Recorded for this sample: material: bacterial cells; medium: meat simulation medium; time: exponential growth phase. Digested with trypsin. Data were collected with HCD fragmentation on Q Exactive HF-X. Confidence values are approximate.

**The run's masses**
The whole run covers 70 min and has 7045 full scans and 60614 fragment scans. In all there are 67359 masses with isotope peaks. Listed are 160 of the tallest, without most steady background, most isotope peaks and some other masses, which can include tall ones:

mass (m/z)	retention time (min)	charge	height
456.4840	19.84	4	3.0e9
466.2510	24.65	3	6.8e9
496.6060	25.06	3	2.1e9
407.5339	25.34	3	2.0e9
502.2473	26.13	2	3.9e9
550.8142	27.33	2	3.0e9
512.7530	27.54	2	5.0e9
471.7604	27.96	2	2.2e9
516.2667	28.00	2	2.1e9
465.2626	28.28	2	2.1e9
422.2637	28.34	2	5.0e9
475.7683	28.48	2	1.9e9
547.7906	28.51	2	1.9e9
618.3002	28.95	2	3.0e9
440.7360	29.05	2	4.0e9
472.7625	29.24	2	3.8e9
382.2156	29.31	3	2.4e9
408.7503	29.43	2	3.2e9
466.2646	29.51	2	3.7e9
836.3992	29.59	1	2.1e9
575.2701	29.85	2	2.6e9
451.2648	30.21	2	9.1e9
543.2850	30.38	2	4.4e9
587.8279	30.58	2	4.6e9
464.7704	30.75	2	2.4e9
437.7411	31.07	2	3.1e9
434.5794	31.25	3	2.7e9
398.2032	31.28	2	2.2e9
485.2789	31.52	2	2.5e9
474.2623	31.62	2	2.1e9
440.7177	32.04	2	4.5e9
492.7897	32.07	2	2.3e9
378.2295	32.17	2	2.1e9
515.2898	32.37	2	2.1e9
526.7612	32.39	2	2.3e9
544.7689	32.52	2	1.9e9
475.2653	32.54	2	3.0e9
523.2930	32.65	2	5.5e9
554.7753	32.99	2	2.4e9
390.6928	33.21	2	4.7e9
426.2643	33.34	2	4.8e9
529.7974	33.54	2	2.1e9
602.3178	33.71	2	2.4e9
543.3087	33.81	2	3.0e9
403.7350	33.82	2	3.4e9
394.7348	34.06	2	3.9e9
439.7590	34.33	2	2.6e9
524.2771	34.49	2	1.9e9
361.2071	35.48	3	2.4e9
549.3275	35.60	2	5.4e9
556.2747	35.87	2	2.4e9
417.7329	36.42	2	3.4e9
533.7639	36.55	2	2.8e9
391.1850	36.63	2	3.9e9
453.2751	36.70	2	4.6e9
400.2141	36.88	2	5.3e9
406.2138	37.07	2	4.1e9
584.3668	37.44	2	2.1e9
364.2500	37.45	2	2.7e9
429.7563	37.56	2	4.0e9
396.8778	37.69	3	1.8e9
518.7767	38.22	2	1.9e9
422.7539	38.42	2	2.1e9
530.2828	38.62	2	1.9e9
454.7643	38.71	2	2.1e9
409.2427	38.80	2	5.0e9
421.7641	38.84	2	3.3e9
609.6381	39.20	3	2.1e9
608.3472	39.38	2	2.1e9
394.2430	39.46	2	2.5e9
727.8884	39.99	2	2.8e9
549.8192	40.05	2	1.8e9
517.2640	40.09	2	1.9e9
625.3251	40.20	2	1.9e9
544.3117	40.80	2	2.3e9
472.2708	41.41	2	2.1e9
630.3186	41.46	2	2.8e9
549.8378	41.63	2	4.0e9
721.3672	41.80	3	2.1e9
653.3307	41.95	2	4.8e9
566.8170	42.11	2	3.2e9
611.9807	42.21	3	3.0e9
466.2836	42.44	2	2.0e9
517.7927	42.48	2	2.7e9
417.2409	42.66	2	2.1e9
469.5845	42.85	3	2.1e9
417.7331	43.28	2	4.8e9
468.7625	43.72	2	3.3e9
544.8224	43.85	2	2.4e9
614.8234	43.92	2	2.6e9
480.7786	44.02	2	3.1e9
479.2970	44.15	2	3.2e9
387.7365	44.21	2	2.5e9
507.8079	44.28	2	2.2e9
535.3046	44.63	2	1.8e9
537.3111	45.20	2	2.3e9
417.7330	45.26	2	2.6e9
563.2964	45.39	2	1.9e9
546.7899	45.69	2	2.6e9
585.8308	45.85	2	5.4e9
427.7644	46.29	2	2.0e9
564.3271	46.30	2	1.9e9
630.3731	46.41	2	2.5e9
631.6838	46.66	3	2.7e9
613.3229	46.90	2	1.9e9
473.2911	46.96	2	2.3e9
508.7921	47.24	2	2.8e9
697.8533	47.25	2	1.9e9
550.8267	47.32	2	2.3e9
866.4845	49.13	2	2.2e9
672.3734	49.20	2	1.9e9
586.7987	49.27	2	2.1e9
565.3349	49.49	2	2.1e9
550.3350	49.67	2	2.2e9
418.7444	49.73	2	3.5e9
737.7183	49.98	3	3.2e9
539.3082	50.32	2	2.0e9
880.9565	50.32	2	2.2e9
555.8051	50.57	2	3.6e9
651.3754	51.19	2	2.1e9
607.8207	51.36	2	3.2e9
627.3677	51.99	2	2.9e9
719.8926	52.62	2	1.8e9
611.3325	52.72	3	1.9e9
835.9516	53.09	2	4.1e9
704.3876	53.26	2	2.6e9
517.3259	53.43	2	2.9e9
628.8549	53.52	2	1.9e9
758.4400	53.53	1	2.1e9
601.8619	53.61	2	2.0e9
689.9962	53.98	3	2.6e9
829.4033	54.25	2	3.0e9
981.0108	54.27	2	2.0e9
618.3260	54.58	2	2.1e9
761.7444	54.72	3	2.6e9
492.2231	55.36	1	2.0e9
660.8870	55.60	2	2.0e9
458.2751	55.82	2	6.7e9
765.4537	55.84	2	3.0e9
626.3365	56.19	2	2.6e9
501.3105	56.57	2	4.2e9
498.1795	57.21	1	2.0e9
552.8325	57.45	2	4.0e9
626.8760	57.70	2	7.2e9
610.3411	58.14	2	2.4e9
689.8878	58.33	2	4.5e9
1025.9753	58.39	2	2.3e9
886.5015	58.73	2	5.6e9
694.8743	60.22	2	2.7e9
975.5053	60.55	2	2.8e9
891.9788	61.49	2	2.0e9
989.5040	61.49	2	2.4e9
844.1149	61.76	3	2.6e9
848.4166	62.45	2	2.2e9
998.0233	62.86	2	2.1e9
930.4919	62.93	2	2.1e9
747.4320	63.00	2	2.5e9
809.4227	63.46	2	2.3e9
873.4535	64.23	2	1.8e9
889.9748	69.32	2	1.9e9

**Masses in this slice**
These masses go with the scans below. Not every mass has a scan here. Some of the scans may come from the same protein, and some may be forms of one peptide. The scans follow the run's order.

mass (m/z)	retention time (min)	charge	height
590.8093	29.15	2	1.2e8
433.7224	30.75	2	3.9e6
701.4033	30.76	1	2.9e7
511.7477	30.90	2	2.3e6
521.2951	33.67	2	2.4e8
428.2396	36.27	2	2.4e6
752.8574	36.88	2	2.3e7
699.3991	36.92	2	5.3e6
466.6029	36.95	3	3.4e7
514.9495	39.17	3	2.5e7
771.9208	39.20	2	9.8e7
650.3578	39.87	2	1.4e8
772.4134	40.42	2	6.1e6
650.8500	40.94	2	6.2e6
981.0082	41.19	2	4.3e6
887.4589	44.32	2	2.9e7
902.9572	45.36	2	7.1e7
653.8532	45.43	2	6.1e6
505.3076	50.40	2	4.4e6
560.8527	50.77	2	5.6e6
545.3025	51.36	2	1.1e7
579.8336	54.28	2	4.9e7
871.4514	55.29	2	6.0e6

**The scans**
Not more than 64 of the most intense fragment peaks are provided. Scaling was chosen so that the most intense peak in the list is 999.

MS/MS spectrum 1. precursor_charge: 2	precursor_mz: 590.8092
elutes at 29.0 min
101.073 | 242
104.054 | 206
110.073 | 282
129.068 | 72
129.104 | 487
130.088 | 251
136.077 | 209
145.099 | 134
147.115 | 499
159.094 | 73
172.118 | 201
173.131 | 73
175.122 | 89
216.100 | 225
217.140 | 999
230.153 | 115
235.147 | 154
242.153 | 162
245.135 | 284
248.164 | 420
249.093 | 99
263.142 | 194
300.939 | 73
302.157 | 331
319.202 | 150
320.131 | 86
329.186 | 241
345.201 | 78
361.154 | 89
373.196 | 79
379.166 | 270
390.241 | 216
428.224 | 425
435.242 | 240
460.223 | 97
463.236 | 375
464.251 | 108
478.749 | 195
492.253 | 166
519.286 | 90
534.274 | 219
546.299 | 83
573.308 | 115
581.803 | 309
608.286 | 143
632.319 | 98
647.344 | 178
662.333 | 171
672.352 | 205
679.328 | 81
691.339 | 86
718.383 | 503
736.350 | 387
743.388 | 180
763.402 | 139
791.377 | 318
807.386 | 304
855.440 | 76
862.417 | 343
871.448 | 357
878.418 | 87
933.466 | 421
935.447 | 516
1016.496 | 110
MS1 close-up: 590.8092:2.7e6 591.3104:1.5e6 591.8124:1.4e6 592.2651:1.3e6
Match: [-17.0265]-QLTHAQEAATK (confidence 0.99)
Source protein: Cell division initiation protein DivIVA (C122C_1886, A0A9Q3XTJ8)
Peaks accounted for: {"imm. Q": 101.073, "imm. H": 110.073, "y1-H2O": 129.104, "y1-NH3": 130.088, "y1": 147.115, "y2-H2O": 230.153, "y2": 248.164, "y3": 319.202, "y4": 390.241, "y8 2+": 428.224, "a4": 435.242, "b4": 463.236, "y9 2+": 478.749, "y5": 519.286, "b5": 534.274, "precursor-H2O 2+": 581.803, "y6": 647.344, "b6": 662.333, "y7": 718.383, "b7": 791.377, "y8": 855.440, "b8": 862.417, "b10-H2O": 1016.496}

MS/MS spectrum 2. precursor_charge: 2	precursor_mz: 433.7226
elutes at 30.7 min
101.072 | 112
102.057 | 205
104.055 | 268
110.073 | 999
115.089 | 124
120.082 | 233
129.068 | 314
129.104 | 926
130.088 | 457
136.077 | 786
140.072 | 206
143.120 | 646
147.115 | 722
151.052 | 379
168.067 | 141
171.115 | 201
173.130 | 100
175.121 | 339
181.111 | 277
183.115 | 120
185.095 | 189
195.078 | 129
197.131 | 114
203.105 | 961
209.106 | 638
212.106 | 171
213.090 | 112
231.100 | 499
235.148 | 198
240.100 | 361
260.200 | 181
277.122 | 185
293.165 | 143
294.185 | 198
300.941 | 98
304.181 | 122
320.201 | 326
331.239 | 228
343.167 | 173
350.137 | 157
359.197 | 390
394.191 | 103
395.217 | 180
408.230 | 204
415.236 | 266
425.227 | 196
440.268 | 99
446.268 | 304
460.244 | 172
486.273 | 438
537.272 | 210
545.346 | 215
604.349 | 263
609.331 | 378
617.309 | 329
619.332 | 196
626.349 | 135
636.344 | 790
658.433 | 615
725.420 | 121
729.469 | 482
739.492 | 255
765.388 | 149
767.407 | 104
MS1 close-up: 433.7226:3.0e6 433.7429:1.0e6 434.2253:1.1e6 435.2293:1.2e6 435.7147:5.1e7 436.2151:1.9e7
Match: TEVENFK (confidence 0.99)
Source protein: Cell division initiation protein DivIVA (C122C_1886, A0A9Q3XTJ8)
Peaks accounted for: {"imm. E": 102.057, "imm. F": 120.082, "y1-H2O": 129.104, "y1-NH3": 130.088, "y1": 147.115, "a2": 203.105, "b2-H2O": 213.090, "b2": 231.100, "y2": 294.185, "internal VEN": 343.167, "y3": 408.230, "y4": 537.272, "y5": 636.344, "y6": 765.388}

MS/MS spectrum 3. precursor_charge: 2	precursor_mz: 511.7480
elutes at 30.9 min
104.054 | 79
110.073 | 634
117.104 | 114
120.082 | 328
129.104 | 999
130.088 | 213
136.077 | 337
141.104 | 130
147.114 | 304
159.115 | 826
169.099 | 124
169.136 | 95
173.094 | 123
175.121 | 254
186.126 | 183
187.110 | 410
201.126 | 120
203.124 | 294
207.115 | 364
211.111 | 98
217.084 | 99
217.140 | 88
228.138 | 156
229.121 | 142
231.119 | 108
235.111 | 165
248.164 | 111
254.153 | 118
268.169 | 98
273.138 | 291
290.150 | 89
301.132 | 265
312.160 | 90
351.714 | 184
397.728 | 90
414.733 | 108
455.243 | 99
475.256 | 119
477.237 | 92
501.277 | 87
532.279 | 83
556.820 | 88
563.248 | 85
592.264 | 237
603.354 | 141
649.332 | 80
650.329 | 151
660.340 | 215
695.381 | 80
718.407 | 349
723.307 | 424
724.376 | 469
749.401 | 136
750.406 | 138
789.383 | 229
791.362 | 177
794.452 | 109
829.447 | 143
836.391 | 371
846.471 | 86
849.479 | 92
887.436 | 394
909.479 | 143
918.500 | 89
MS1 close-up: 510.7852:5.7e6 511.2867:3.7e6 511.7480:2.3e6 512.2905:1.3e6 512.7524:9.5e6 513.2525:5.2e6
Match: SVIMDDNTK (confidence 0.90)
Source protein: 255aa long hypothetical tropinesterase (C122C_0967, A0A9Q3SYA7)
Peaks accounted for: {"imm. M": 104.054, "y1-H2O": 129.104, "y1-NH3": 130.088, "y1": 147.114, "a2": 159.115, "b2-H2O": 169.099, "b2": 187.110, "y2": 248.164, "y4": 477.237, "y5": 592.264, "y6": 723.307, "y7": 836.391}

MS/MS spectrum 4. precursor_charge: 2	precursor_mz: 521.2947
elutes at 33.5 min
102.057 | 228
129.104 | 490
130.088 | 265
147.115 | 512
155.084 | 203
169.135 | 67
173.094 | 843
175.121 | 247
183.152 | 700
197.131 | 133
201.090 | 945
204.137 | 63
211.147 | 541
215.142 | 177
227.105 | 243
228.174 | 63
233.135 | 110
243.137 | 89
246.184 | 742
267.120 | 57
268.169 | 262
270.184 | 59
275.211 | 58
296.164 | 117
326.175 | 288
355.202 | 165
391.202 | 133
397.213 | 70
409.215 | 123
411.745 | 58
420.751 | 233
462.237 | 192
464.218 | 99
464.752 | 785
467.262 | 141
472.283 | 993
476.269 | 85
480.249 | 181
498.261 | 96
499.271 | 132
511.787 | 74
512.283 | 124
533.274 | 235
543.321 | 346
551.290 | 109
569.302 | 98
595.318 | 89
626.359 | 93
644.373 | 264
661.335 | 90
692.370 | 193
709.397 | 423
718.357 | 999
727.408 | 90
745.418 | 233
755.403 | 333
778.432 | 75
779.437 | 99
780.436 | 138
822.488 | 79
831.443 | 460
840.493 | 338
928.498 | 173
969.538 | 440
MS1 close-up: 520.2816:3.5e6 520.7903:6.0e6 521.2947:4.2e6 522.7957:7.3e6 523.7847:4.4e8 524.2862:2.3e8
Match: LPIGQATADR (confidence 0.99)
Source protein: Cell division initiation protein DivIVA (C122C_1886, A0A9Q3XTJ8)
Peaks accounted for: {"y1": 175.121, "a2": 183.152, "b2": 211.147, "internal PIG": 268.169, "y4": 462.237, "y9 2+": 464.752, "y5": 533.274, "y6": 661.335, "y7": 718.357, "y8": 831.443, "y9": 928.498}

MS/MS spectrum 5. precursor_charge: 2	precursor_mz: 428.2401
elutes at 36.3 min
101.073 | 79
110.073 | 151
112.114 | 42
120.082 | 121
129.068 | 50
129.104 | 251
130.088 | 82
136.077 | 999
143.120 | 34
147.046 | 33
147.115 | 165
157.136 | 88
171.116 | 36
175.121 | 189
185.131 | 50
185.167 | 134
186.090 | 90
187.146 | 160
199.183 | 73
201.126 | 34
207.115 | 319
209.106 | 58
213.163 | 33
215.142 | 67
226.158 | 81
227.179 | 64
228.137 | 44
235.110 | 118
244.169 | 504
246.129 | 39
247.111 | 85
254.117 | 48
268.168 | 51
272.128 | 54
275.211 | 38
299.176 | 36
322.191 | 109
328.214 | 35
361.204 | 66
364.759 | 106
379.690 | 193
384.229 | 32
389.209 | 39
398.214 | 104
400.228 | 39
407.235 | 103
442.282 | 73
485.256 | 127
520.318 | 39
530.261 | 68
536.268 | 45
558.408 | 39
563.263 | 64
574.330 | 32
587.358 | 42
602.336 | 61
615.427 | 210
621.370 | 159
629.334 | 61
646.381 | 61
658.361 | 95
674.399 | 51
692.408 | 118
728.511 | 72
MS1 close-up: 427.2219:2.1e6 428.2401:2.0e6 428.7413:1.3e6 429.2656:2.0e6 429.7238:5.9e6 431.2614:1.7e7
Match: YATLYPK (confidence 0.99)
Source protein: 255aa long hypothetical tropinesterase (C122C_0967, A0A9Q3SYA7)
Peaks accounted for: {"y1-H2O": 129.104, "y1-NH3": 130.088, "imm. Y": 136.077, "y1": 147.115, "a2": 207.115, "y2-H2O": 226.158, "b2": 235.110, "y2": 244.169, "y3": 407.235, "y4": 520.318, "y5": 621.370, "y6-H2O": 674.399, "y6": 692.408}

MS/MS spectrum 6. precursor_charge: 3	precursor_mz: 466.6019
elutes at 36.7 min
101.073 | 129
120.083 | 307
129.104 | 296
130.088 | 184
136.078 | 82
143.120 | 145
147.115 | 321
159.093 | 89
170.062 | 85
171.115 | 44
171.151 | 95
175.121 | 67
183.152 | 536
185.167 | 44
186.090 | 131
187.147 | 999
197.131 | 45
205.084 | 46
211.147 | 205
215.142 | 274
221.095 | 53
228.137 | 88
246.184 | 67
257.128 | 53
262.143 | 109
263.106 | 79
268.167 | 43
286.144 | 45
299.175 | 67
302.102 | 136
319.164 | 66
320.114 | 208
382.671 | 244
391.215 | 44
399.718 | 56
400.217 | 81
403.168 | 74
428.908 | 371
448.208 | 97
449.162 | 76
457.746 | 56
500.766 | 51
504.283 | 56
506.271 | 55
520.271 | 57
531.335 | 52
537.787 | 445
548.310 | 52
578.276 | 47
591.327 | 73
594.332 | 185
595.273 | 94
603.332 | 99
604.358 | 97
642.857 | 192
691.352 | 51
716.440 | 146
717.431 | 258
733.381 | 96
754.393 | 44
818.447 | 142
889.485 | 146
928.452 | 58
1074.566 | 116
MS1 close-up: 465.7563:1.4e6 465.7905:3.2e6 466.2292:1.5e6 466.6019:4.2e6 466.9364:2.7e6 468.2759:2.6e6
Compared with scan 4, the neutral mass is about 356.21 Da heavier. Recurring here: scan 4's b2. Shifted by that mass, divided by the ion's charge: scan 4's y1 to 531.335 (y4 here), y4 to 818.447 (y7 here), y5 to 889.485 (y8 here), y7 to 1074.566 (y10 here), y9 2+ to 642.857 (y12 2+ here).
Match: LPIGQATADRIDK (confidence 0.99)
Source protein: Cell division initiation protein DivIVA (C122C_1886, A0A9Q3XTJ8)
Peaks accounted for: {"imm. Q": 101.073, "y1-H2O": 129.104, "y1-NH3": 130.088, "y1": 147.115, "a2": 183.152, "b2": 211.147, "internal GQA": 257.128, "y2": 262.143, "internal PIG": 268.167, "internal IGQ": 299.175, "y12 3+": 428.908, "y9-NH3 2+": 500.766, "y4": 531.335, "y10 2+": 537.787, "y11 2+": 594.332, "y12 2+": 642.857, "y7": 818.447, "y8": 889.485, "y10": 1074.566}

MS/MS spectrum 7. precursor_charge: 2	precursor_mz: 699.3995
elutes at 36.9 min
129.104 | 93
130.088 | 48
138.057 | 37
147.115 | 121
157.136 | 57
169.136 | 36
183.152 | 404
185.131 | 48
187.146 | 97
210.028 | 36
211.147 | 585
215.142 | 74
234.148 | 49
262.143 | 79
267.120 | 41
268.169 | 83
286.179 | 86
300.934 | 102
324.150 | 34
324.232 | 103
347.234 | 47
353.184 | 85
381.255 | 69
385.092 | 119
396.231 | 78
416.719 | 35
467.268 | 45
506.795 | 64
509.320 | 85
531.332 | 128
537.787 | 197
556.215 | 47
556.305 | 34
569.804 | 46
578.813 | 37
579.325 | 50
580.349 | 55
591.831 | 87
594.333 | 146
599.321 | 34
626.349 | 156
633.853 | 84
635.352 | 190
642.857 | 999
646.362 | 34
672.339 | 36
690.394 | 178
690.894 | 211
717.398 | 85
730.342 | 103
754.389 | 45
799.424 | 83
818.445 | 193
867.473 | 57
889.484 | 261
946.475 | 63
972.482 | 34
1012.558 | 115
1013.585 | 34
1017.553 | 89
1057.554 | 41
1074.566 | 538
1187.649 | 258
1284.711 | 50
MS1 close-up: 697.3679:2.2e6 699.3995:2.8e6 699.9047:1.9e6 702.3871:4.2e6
The same neutral mass as scan 6, in a different charge state and at about the same time. Shared peaks include that scan's y2, y4, y7, y8, y10, y10 2+, y11 2+ and y12 2+.
Match: LPIGQATADRIDK (confidence 0.99)
Source protein: Cell division initiation protein DivIVA (C122C_1886, A0A9Q3XTJ8)
Peaks accounted for: {"y1-H2O": 129.104, "y1-NH3": 130.088, "y1": 147.115, "a2": 183.152, "b2": 211.147, "y2": 262.143, "internal PIG": 268.169, "b3": 324.232, "b4": 381.255, "internal PIGQ": 396.231, "internal PIGQA": 467.268, "b5": 509.320, "y4": 531.332, "y10 2+": 537.787, "b6": 580.349, "y11 2+": 594.333, "b12 2+": 626.349, "y12-H2O 2+": 633.853, "y12 2+": 642.857, "y5": 646.362, "precursor-H2O 2+": 690.394, "precursor-H2O 2+ M+1": 690.894, "y6": 717.398, "y7": 818.445, "b9": 867.473, "y8": 889.484, "y9": 1017.553, "y10": 1074.566, "y11": 1187.649, "y12": 1284.711}

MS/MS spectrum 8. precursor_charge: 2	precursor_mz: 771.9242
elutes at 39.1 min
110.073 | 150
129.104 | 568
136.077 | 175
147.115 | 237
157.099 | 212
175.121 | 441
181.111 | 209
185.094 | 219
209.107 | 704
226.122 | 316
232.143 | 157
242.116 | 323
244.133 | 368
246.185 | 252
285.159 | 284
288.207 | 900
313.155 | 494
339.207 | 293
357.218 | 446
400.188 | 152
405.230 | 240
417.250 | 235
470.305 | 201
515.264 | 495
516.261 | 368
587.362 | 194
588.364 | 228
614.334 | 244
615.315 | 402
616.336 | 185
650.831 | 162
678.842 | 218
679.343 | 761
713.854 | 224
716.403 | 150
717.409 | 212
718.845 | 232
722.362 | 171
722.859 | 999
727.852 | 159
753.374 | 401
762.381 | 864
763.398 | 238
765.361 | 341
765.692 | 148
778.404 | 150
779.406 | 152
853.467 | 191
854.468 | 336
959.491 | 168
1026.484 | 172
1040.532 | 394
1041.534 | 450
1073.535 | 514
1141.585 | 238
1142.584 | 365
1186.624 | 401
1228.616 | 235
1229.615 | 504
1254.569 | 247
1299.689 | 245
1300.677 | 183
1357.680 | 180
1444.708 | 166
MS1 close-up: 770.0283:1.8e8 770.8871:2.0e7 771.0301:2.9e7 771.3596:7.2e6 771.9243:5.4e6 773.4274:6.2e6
Match: DKLLNDNDQLQVK (confidence 0.90)
Source protein: Cell division initiation protein DivIVA (C122C_1886, A0A9Q3XTJ8)
Peaks accounted for: {"y1-H2O": 129.104, "y1": 147.115, "b2-H2O": 226.122, "b2": 244.133, "y2": 246.185, "b3-H2O": 339.207, "b3": 357.218, "b4": 470.305, "y8": 959.491, "y9": 1073.535, "y10": 1186.624}

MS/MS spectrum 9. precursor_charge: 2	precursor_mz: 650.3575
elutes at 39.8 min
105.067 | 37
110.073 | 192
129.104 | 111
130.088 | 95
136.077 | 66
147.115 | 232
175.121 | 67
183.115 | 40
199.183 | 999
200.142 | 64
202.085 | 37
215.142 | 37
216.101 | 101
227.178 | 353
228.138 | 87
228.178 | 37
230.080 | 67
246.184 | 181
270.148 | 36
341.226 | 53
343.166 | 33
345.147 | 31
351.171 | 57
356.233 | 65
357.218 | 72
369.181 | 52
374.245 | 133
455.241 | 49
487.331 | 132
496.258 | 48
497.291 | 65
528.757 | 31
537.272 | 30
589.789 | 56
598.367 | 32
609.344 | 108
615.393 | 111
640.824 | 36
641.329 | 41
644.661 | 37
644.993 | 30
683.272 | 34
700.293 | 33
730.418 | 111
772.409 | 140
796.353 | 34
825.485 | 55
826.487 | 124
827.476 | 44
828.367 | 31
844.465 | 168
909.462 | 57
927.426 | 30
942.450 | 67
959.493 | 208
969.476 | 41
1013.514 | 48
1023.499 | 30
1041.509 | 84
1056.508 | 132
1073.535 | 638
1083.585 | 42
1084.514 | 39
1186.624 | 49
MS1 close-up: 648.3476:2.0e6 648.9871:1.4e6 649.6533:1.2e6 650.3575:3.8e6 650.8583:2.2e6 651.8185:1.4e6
Against scan 8, this peptide measures about 243.13 Da lighter. Recurring here: scan 8's y1, y2, y8, y9 and y10. Moved by the same mass: scan 8's b4 to 227.178 (b2 here).
Match: LLNDNDQLQVK (confidence 0.99)
Source protein: Cell division initiation protein DivIVA (C122C_1886, A0A9Q3XTJ8)
Peaks accounted for: {"y1-H2O": 129.104, "y1-NH3": 130.088, "y1": 147.115, "a2": 199.183, "internal LN-CO": 200.142, "internal ND-CO": 202.085, "b2": 227.178, "internal LN": 228.138, "internal ND": 230.080, "y2": 246.184, "b3": 341.226, "internal LND": 343.166, "y3-H2O": 356.233, "y3-NH3": 357.218, "y3": 374.245, "y4": 487.331, "y9-NH3 2+": 528.757, "y9 2+": 537.272, "y5-NH3": 598.367, "y5": 615.393, "y6": 730.418, "b7-NH3": 796.353, "y7": 844.465, "y8": 959.493, "y9-NH3": 1056.508, "y9": 1073.535, "y10": 1186.624}

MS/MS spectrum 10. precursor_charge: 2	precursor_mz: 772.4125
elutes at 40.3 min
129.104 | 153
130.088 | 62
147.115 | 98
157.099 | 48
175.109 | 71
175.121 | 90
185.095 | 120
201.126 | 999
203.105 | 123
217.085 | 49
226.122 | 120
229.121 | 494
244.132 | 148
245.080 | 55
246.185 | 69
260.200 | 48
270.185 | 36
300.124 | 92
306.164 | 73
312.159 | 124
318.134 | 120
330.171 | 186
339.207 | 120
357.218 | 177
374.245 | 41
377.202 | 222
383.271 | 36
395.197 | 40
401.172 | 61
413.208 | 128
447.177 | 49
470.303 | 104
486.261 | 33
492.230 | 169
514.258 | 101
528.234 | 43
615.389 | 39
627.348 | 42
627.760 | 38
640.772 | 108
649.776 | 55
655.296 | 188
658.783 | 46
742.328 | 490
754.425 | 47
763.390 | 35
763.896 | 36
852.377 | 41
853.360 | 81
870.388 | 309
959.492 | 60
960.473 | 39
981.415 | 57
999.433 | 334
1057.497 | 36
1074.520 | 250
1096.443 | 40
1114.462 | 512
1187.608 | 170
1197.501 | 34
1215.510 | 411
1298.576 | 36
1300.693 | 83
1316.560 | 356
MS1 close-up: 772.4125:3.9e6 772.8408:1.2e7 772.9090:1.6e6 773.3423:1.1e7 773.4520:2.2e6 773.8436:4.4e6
Against scan 8, this peptide measures about 0.98 Da heavier. Recurring here: scan 8's b2, b3, b4, y1, y2 and y8. Moved by the same mass: that scan's y9 to 1074.520, y10 to 1187.608.
Match: DKLLN[+0.9840]DNDQLQVK (confidence 0.75); alternatively DKLLNDN[+0.9840]DQLQVK (confidence 0.20)
These differ only in where the modification sits.
Source protein: Cell division initiation protein DivIVA (C122C_1886, A0A9Q3XTJ8)
Peaks accounted for, assuming the first: {"y1-H2O": 129.104, "y1-NH3": 130.088, "y1": 147.115, "b2-H2O": 226.122, "b2": 244.132, "y2": 246.185, "b3-H2O": 339.207, "b3": 357.218, "y3": 374.245, "b4": 470.303, "y5": 615.389, "precursor-NH3 2+": 763.896, "y8": 959.492, "b9": 1057.497, "y9": 1074.520, "y10": 1187.608, "y11": 1300.693}

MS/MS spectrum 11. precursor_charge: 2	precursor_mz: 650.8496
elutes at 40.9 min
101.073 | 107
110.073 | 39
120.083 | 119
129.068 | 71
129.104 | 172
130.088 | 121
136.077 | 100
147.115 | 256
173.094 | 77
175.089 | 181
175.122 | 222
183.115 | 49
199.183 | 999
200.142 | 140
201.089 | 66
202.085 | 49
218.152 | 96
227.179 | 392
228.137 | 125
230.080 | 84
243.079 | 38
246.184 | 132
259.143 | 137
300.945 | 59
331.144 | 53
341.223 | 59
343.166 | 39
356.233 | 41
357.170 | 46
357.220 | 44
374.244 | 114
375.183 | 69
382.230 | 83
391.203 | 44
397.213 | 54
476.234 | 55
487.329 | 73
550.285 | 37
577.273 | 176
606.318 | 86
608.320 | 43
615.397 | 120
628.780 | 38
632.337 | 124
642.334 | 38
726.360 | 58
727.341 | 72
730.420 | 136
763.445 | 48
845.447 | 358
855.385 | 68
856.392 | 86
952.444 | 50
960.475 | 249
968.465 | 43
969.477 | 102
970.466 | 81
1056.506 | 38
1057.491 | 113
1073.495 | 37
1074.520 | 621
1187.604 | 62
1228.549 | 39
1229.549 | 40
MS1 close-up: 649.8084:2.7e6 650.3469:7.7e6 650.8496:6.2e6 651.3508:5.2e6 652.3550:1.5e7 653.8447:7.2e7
Against scan 9, this peptide measures about 0.98 Da heavier. The peaks in common include that scan's b2, b3, y1, y2, y3, y4 and y6. Moved by the same mass: that scan's y7 to 845.447, y8 to 960.475, y9 to 1074.520, y10 to 1187.604.
Match: LLNDN[+0.9840]DQLQVK (confidence 0.99)
Source protein: Cell division initiation protein DivIVA (C122C_1886, A0A9Q3XTJ8)
Peaks accounted for: {"imm. Q": 101.073, "y1-H2O": 129.104, "y1-NH3": 130.088, "y1": 147.115, "a2": 199.183, "internal LN-CO": 200.142, "internal ND-CO": 202.085, "b2": 227.179, "internal LN": 228.137, "internal ND": 230.080, "y2": 246.184, "b3": 341.223, "internal LND": 343.166, "y3-H2O": 356.233, "y3-NH3": 357.220, "y3": 374.244, "y4": 487.329, "precursor-NH3 2+": 642.334, "y6": 730.420, "y7": 845.447, "y8": 960.475, "y9-H2O": 1056.506, "y9-NH3": 1057.491, "y9": 1074.520, "y10": 1187.604}

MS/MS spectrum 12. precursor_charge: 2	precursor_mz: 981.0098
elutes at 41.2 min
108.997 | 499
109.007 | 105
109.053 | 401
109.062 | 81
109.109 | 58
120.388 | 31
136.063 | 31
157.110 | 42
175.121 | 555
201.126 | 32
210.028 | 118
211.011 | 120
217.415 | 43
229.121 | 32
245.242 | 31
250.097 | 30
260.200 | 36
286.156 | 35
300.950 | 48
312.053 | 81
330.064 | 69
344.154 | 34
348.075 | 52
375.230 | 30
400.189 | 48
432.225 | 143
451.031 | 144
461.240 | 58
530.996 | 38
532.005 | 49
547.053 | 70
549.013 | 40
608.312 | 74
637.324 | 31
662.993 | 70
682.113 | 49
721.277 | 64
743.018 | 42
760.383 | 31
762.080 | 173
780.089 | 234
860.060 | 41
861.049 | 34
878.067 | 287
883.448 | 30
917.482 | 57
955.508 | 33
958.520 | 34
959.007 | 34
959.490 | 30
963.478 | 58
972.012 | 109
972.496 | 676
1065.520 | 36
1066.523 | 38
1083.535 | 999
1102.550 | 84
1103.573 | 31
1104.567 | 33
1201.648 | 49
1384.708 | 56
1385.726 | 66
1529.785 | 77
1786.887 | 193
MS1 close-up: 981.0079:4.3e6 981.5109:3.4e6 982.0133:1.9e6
Match: REQVNQSIFVAQEAADR (confidence 0.90)
Source protein: Cell division initiation protein DivIVA (C122C_1886, A0A9Q3XTJ8)
Peaks accounted for: {"y1-H2O": 157.110, "y1": 175.121, "b2": 286.156, "internal AQEA": 400.189, "y4": 432.225, "b8": 955.508, "precursor-H2O 2+": 972.012, "precursor-NH3 2+": 972.496, "y10-NH3": 1102.550, "b10": 1201.648, "b13": 1529.785, "b16": 1786.887}

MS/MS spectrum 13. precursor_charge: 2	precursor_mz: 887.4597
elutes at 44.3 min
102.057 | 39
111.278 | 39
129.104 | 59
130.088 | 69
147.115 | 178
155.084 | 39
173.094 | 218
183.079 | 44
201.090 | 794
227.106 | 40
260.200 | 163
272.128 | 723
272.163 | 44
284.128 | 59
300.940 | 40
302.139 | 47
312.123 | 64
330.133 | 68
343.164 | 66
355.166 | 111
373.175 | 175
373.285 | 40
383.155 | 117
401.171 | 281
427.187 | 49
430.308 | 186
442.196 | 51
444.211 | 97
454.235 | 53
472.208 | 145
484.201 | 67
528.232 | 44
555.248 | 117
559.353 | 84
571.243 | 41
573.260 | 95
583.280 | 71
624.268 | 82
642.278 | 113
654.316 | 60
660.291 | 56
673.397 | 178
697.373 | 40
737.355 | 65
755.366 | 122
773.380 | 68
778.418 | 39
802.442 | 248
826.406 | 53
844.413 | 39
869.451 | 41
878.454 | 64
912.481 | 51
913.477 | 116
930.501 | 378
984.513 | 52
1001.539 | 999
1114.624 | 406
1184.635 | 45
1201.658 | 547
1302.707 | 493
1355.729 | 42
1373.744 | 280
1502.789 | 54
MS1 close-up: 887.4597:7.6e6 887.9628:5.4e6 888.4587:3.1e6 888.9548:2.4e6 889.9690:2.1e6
Match: AEAEATSLAQENEGLIK (confidence 0.99)
Source protein: Cell division initiation protein DivIVA (C122C_1886, A0A9Q3XTJ8)
Peaks accounted for: {"imm. E": 102.057, "y1-H2O": 129.104, "y1-NH3": 130.088, "y1": 147.115, "a2": 173.094, "b2-H2O": 183.079, "b2": 201.090, "y2": 260.200, "b3": 272.128, "internal SLA": 272.163, "internal EAT-H2O": 284.128, "internal EAT": 302.139, "internal EAE-H2O": 312.123, "internal EAE": 330.133, "a4": 373.175, "y3": 373.285, "b4": 401.171, "y4": 430.308, "b5": 472.208, "b6-H2O": 555.248, "y5": 559.353, "b6": 573.260, "b7-H2O": 642.278, "b7": 660.291, "y6": 673.397, "b8-H2O": 755.366, "b8": 773.380, "y15-H2O 2+": 778.418, "y7": 802.442, "b9-H2O": 826.406, "b9": 844.413, "precursor-H2O 2+": 878.454, "y8-NH3": 913.477, "y8": 930.501, "y9-NH3": 984.513, "y9": 1001.539, "y10": 1114.624, "y11-NH3": 1184.635, "y11": 1201.658, "y12": 1302.707, "y13-H2O": 1355.729, "y13": 1373.744, "y14": 1502.789}

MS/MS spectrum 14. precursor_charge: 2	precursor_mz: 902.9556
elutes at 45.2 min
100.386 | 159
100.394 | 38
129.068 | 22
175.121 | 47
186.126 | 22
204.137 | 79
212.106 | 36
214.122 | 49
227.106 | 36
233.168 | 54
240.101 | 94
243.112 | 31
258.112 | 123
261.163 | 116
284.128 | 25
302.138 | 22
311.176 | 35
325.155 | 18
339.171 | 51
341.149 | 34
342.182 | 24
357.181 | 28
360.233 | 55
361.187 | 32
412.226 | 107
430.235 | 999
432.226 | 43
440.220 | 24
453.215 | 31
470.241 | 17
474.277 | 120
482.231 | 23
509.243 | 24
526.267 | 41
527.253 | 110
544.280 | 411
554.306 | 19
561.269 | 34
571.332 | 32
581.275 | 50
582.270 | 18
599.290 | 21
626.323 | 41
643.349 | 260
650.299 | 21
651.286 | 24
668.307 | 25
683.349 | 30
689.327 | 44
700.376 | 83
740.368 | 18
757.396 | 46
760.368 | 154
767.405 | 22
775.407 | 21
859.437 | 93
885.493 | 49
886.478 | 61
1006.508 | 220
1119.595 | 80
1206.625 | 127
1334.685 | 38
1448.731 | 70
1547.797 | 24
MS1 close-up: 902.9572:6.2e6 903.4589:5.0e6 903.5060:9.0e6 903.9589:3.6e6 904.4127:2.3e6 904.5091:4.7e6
Match: EQVNQSIFVAQEAADR (confidence 0.99)
Source protein: Cell division initiation protein DivIVA (C122C_1886, A0A9Q3XTJ8)
Peaks accounted for: {"y1": 175.121, "b2-H2O": 240.101, "b2": 258.112, "b3-H2O": 339.171, "internal QVN": 342.182, "b3": 357.181, "internal IFV": 360.233, "y3": 361.187, "y4": 432.226, "b4-H2O": 453.215, "internal QVNQ": 470.241, "y5": 561.269, "b5-H2O": 581.275, "b5": 599.290, "b6-H2O": 668.307, "y6": 689.327, "y7": 760.368, "y8": 859.437, "y9": 1006.508, "y10": 1119.595, "y11": 1206.625, "y12": 1334.685, "y13": 1448.731, "y14": 1547.797}

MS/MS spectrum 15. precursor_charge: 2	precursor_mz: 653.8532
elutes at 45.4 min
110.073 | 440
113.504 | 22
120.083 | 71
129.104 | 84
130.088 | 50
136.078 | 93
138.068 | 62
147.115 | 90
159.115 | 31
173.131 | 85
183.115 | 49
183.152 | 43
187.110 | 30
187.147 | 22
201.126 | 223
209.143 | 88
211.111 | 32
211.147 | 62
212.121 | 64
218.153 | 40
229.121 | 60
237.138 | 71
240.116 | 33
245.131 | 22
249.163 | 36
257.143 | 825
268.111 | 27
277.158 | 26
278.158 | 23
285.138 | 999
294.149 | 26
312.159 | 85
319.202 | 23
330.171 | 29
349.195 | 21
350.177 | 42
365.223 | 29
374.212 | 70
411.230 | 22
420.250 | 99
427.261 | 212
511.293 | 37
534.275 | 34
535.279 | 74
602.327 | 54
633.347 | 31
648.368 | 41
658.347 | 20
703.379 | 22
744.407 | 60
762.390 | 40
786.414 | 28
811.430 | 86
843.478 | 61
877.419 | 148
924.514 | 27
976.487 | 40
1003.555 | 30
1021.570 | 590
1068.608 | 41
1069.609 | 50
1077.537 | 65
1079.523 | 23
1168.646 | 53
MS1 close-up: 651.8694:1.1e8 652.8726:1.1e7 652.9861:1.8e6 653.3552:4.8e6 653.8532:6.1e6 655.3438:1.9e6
Match: no peptide assigned

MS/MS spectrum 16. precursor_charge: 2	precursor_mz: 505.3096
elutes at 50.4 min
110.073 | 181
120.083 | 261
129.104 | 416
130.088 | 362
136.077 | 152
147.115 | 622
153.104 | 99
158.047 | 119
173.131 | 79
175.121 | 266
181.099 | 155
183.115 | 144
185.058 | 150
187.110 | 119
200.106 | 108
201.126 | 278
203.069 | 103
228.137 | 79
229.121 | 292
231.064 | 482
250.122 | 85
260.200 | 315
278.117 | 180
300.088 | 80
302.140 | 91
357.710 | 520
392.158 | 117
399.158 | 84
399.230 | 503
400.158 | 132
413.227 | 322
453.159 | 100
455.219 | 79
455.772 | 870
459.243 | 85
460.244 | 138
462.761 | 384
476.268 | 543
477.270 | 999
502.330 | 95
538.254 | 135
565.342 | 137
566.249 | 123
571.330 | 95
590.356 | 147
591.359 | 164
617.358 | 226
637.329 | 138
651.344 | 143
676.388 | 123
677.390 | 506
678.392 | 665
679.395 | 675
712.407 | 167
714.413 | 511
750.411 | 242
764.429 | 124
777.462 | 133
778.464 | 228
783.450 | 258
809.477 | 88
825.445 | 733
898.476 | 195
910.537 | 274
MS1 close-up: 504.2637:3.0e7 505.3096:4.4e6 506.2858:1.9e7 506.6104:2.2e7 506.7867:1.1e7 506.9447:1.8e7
Match: VLT[-18.0106]PDEILK (confidence 0.90)
Source protein: Cell division initiation protein DivIVA (C122C_1886, A0A9Q3XTJ8)
Peaks accounted for: {"y1-H2O": 129.104, "y1-NH3": 130.088, "y1": 147.115, "y2": 260.200, "y6 2+": 357.710, "y7 2+": 399.230, "internal PDEI": 455.219, "y8 2+": 455.772, "y4": 502.330, "y5": 617.358, "b6": 637.329, "y6": 714.413, "b7": 750.411, "y8": 910.537}

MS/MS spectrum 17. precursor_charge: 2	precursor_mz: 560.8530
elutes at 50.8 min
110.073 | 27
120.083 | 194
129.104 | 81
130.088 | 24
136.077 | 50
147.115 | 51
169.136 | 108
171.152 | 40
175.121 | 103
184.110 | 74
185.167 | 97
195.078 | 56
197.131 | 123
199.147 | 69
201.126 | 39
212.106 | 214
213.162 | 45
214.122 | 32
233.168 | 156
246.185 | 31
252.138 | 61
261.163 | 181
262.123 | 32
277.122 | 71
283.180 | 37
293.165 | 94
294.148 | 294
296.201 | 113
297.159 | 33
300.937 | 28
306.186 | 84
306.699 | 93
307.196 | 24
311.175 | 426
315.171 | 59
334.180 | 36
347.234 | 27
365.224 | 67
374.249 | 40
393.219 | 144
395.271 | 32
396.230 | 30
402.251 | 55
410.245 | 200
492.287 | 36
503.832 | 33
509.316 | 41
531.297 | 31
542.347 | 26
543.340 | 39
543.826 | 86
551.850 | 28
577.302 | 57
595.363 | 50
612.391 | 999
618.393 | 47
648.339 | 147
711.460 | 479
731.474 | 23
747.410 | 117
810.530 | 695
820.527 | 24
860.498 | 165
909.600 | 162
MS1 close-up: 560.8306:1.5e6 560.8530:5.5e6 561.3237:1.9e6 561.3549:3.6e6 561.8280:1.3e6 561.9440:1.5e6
Match: NPVVVPILNR (confidence 0.99)
Source protein: Pseudouridine synthase (C122C_1027, A0ABP2B5C5)
Peaks accounted for: {"internal PV-CO": 169.136, "internal VV-CO": 171.152, "y1": 175.121, "a2": 184.110, "b2-NH3": 195.078, "internal PV": 197.131, "internal VV": 199.147, "b2": 212.106, "a3": 283.180, "b3-H2O": 293.165, "b3-NH3": 294.148, "internal PVV": 296.201, "y5 2+": 306.699, "b3": 311.175, "b4-NH3": 393.219, "internal PVVV": 395.271, "y3": 402.251, "b4": 410.245, "b5-NH3": 492.287, "y9 2+": 503.832, "b5": 509.316, "precursor-H2O 2+": 551.850, "y5-NH3": 595.363, "y5": 612.391, "y6": 711.460, "y7": 810.530, "y8": 909.600}

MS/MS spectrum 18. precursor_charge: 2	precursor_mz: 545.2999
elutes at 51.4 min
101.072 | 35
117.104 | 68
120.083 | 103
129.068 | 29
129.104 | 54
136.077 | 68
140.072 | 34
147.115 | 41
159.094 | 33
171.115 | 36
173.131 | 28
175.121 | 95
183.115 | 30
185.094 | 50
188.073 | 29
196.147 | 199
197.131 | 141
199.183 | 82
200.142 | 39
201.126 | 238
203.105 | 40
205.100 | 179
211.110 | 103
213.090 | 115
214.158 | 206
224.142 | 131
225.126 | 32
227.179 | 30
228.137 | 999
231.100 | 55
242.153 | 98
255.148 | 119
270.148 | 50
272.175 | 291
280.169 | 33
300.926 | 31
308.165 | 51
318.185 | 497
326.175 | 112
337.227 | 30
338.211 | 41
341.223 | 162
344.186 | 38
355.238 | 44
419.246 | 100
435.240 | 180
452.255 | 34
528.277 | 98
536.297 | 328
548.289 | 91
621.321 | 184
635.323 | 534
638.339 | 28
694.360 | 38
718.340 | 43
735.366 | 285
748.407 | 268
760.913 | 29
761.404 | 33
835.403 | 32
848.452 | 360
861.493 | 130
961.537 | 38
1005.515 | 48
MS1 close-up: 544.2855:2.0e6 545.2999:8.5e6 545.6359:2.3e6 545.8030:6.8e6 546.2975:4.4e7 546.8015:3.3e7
Match: QLLNWYPR (confidence 0.90)
Source protein: Oxidoreductase (Putative)( EC:1.-) (C122C_1117, A0ABM9V021)
Peaks accounted for: {"a1": 101.072, "imm. Y": 136.077, "imm. W": 159.094, "y1": 175.121, "a2": 214.158, "b2-H2O": 224.142, "b2-NH3": 225.126, "b2": 242.153, "y2-NH3": 255.148, "y2": 272.175, "b3-H2O": 337.227, "b3-NH3": 338.211, "internal LLN": 341.223, "b3": 355.238, "y3": 435.240, "b4-NH3": 452.255, "precursor-H2O 2+": 536.297, "y4": 621.321, "b5-NH3": 638.339, "y5-NH3": 718.340, "y5": 735.366, "y6": 848.452, "y7": 961.537}
Probably mixed in: ETLLSEFPR (2+, m/z 546.30): b2 231.100, b3 344.186, y3 419.246, y4 548.289, y5 635.323, y6 748.407, y7 861.493

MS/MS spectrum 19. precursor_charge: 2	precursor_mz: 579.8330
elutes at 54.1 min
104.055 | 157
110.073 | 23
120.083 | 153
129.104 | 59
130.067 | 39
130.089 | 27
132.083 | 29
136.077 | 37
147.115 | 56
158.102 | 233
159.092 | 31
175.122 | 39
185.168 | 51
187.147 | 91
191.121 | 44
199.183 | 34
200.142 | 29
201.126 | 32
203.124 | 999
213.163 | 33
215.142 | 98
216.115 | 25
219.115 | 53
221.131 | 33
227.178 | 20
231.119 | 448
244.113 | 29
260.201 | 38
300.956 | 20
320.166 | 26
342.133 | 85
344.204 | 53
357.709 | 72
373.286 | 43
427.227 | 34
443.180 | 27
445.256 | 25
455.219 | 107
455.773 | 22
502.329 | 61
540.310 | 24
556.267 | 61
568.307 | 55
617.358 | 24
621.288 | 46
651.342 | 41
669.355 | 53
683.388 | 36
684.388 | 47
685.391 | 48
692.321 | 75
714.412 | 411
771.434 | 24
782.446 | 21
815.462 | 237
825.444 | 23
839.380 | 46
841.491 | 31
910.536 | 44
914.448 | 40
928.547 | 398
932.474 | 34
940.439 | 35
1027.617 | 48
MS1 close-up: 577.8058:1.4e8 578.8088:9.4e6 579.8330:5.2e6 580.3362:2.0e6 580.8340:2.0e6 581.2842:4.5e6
Relative to scan 16, this peptide measures about 149.05 Da heavier. Recurring here: scan 16's y1, y2, y4, y5, y6 and y6 2+.
Match: MVLTPDEILK (confidence 0.99)
Source protein: Cell division initiation protein DivIVA (C122C_1886, A0A9Q3XTJ8)
Peaks accounted for: {"imm. M": 104.055, "y1-H2O": 129.104, "y1-NH3": 130.089, "y1": 147.115, "internal VL-CO": 185.168, "internal LT-CO": 187.147, "internal IL-CO": 199.183, "a2": 203.124, "internal VL": 213.163, "internal LT": 215.142, "internal IL": 227.178, "b2": 231.119, "y2": 260.201, "internal PDE": 342.133, "b3": 344.204, "y6 2+": 357.709, "y3": 373.286, "internal LTPD": 427.227, "internal TPDE": 443.180, "b4": 445.256, "internal PDEI": 455.219, "y8-H2O 2+": 455.773, "y4": 502.329, "internal PDEIL": 568.307, "y5": 617.358, "y6": 714.412, "y7": 815.462, "y8-H2O": 910.536, "y8": 928.547, "y9": 1027.617}

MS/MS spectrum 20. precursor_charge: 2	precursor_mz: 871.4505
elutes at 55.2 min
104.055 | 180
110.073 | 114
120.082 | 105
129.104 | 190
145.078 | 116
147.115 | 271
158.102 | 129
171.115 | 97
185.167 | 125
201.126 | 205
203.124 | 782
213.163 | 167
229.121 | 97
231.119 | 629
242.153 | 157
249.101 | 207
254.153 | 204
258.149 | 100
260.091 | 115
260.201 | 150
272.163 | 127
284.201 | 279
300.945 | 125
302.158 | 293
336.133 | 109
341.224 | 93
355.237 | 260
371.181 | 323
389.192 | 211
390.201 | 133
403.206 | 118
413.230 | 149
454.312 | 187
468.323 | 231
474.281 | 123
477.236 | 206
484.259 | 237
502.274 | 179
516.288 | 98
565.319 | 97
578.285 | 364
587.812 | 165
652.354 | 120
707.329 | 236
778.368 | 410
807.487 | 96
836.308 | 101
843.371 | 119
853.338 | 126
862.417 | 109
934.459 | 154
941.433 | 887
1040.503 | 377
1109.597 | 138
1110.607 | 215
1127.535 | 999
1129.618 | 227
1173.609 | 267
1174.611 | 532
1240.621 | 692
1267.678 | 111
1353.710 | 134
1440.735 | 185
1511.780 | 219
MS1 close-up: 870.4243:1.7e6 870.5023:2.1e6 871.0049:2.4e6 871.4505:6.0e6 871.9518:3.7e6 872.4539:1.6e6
Match: MVASLLSVYAETSNEK (confidence 0.99)
Source protein: Oxidoreductase (Putative)( EC:1.-) (C122C_1117, A0ABM9V021)
Peaks accounted for: {"imm. M": 104.055, "y1-H2O": 129.104, "y1": 147.115, "internal VA": 171.115, "internal SL": 201.126, "a2": 203.124, "b2": 231.119, "internal ASL-H2O": 254.153, "y2-H2O": 258.149, "internal ASL": 272.163, "b3": 302.158, "b4-H2O": 371.181, "b4": 389.192, "y3": 390.201, "a5": 474.281, "y4": 477.236, "b5": 502.274, "y5": 578.285, "y6": 707.329, "y7": 778.368, "y8": 941.433, "y9": 1040.503, "y10": 1127.535, "y11": 1240.621, "y12": 1353.710, "y13": 1440.735, "y14": 1511.780}

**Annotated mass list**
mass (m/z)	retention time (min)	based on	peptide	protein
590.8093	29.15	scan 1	[-17.0265]-QLTHAQEAATK	Cell division initiation protein DivIVA (A0A9Q3XTJ8)
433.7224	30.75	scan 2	TEVENFK	Cell division initiation protein DivIVA (A0A9Q3XTJ8)
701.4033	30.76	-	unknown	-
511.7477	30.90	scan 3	SVIMDDNTK	255aa long hypothetical tropinesterase (A0A9Q3SYA7)
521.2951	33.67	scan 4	LPIGQATADR	Cell division initiation protein DivIVA (A0A9Q3XTJ8)
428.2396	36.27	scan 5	YATLYPK	255aa long hypothetical tropinesterase (A0A9Q3SYA7)
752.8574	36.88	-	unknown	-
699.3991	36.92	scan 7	LPIGQATADRIDK	Cell division initiation protein DivIVA (A0A9Q3XTJ8)
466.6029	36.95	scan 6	LPIGQATADRIDK	Cell division initiation protein DivIVA (A0A9Q3XTJ8)
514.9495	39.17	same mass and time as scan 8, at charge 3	DKLLNDNDQLQVK	Cell division initiation protein DivIVA (A0A9Q3XTJ8)
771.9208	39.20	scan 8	DKLLNDNDQLQVK	Cell division initiation protein DivIVA (A0A9Q3XTJ8)
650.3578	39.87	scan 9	LLNDNDQLQVK	Cell division initiation protein DivIVA (A0A9Q3XTJ8)
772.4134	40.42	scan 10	DKLLN[+0.9840]DNDQLQVK (site uncertain)	Cell division initiation protein DivIVA (A0A9Q3XTJ8)
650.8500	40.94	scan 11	LLNDN[+0.9840]DQLQVK	Cell division initiation protein DivIVA (A0A9Q3XTJ8)
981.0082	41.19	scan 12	REQVNQSIFVAQEAADR	Cell division initiation protein DivIVA (A0A9Q3XTJ8)
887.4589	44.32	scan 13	AEAEATSLAQENEGLIK	Cell division initiation protein DivIVA (A0A9Q3XTJ8)
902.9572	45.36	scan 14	EQVNQSIFVAQEAADR	Cell division initiation protein DivIVA (A0A9Q3XTJ8)
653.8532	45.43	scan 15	unknown	-
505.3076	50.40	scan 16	VLT[-18.0106]PDEILK	Cell division initiation protein DivIVA (A0A9Q3XTJ8)
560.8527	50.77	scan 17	NPVVVPILNR	Pseudouridine synthase (A0ABP2B5C5)
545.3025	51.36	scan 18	QLLNWYPR	Oxidoreductase (Putative)( EC:1.-) (A0ABM9V021)
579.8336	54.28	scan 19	MVLTPDEILK	Cell division initiation protein DivIVA (A0A9Q3XTJ8)
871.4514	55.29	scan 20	MVASLLSVYAETSNEK	Oxidoreductase (Putative)( EC:1.-) (A0ABM9V021)

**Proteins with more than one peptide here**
- Scans 1, 2, 4, 6, 7, 8, 9, 10, 11, 12, 13, 14, 16 and 19: 11 peptides of Cell division initiation protein DivIVA (C122C_1886, A0A9Q3XTJ8). These scans cover residues 1-10, 45-57, 65-81, 93-103, 112-128, 135-141 and 167-179 of its 229 residues.
- Scans 3 and 5: 2 peptides of 255aa long hypothetical tropinesterase (C122C_0967, A0A9Q3SYA7). These scans cover residues 5-13 and 107-113 of its 245 residues.
- Scans 18 and 20: 2 peptides of Oxidoreductase (Putative)( EC:1.-) (C122C_1117, A0ABM9V021). These scans cover residues 11-26 and 29-36 of its 59 residues.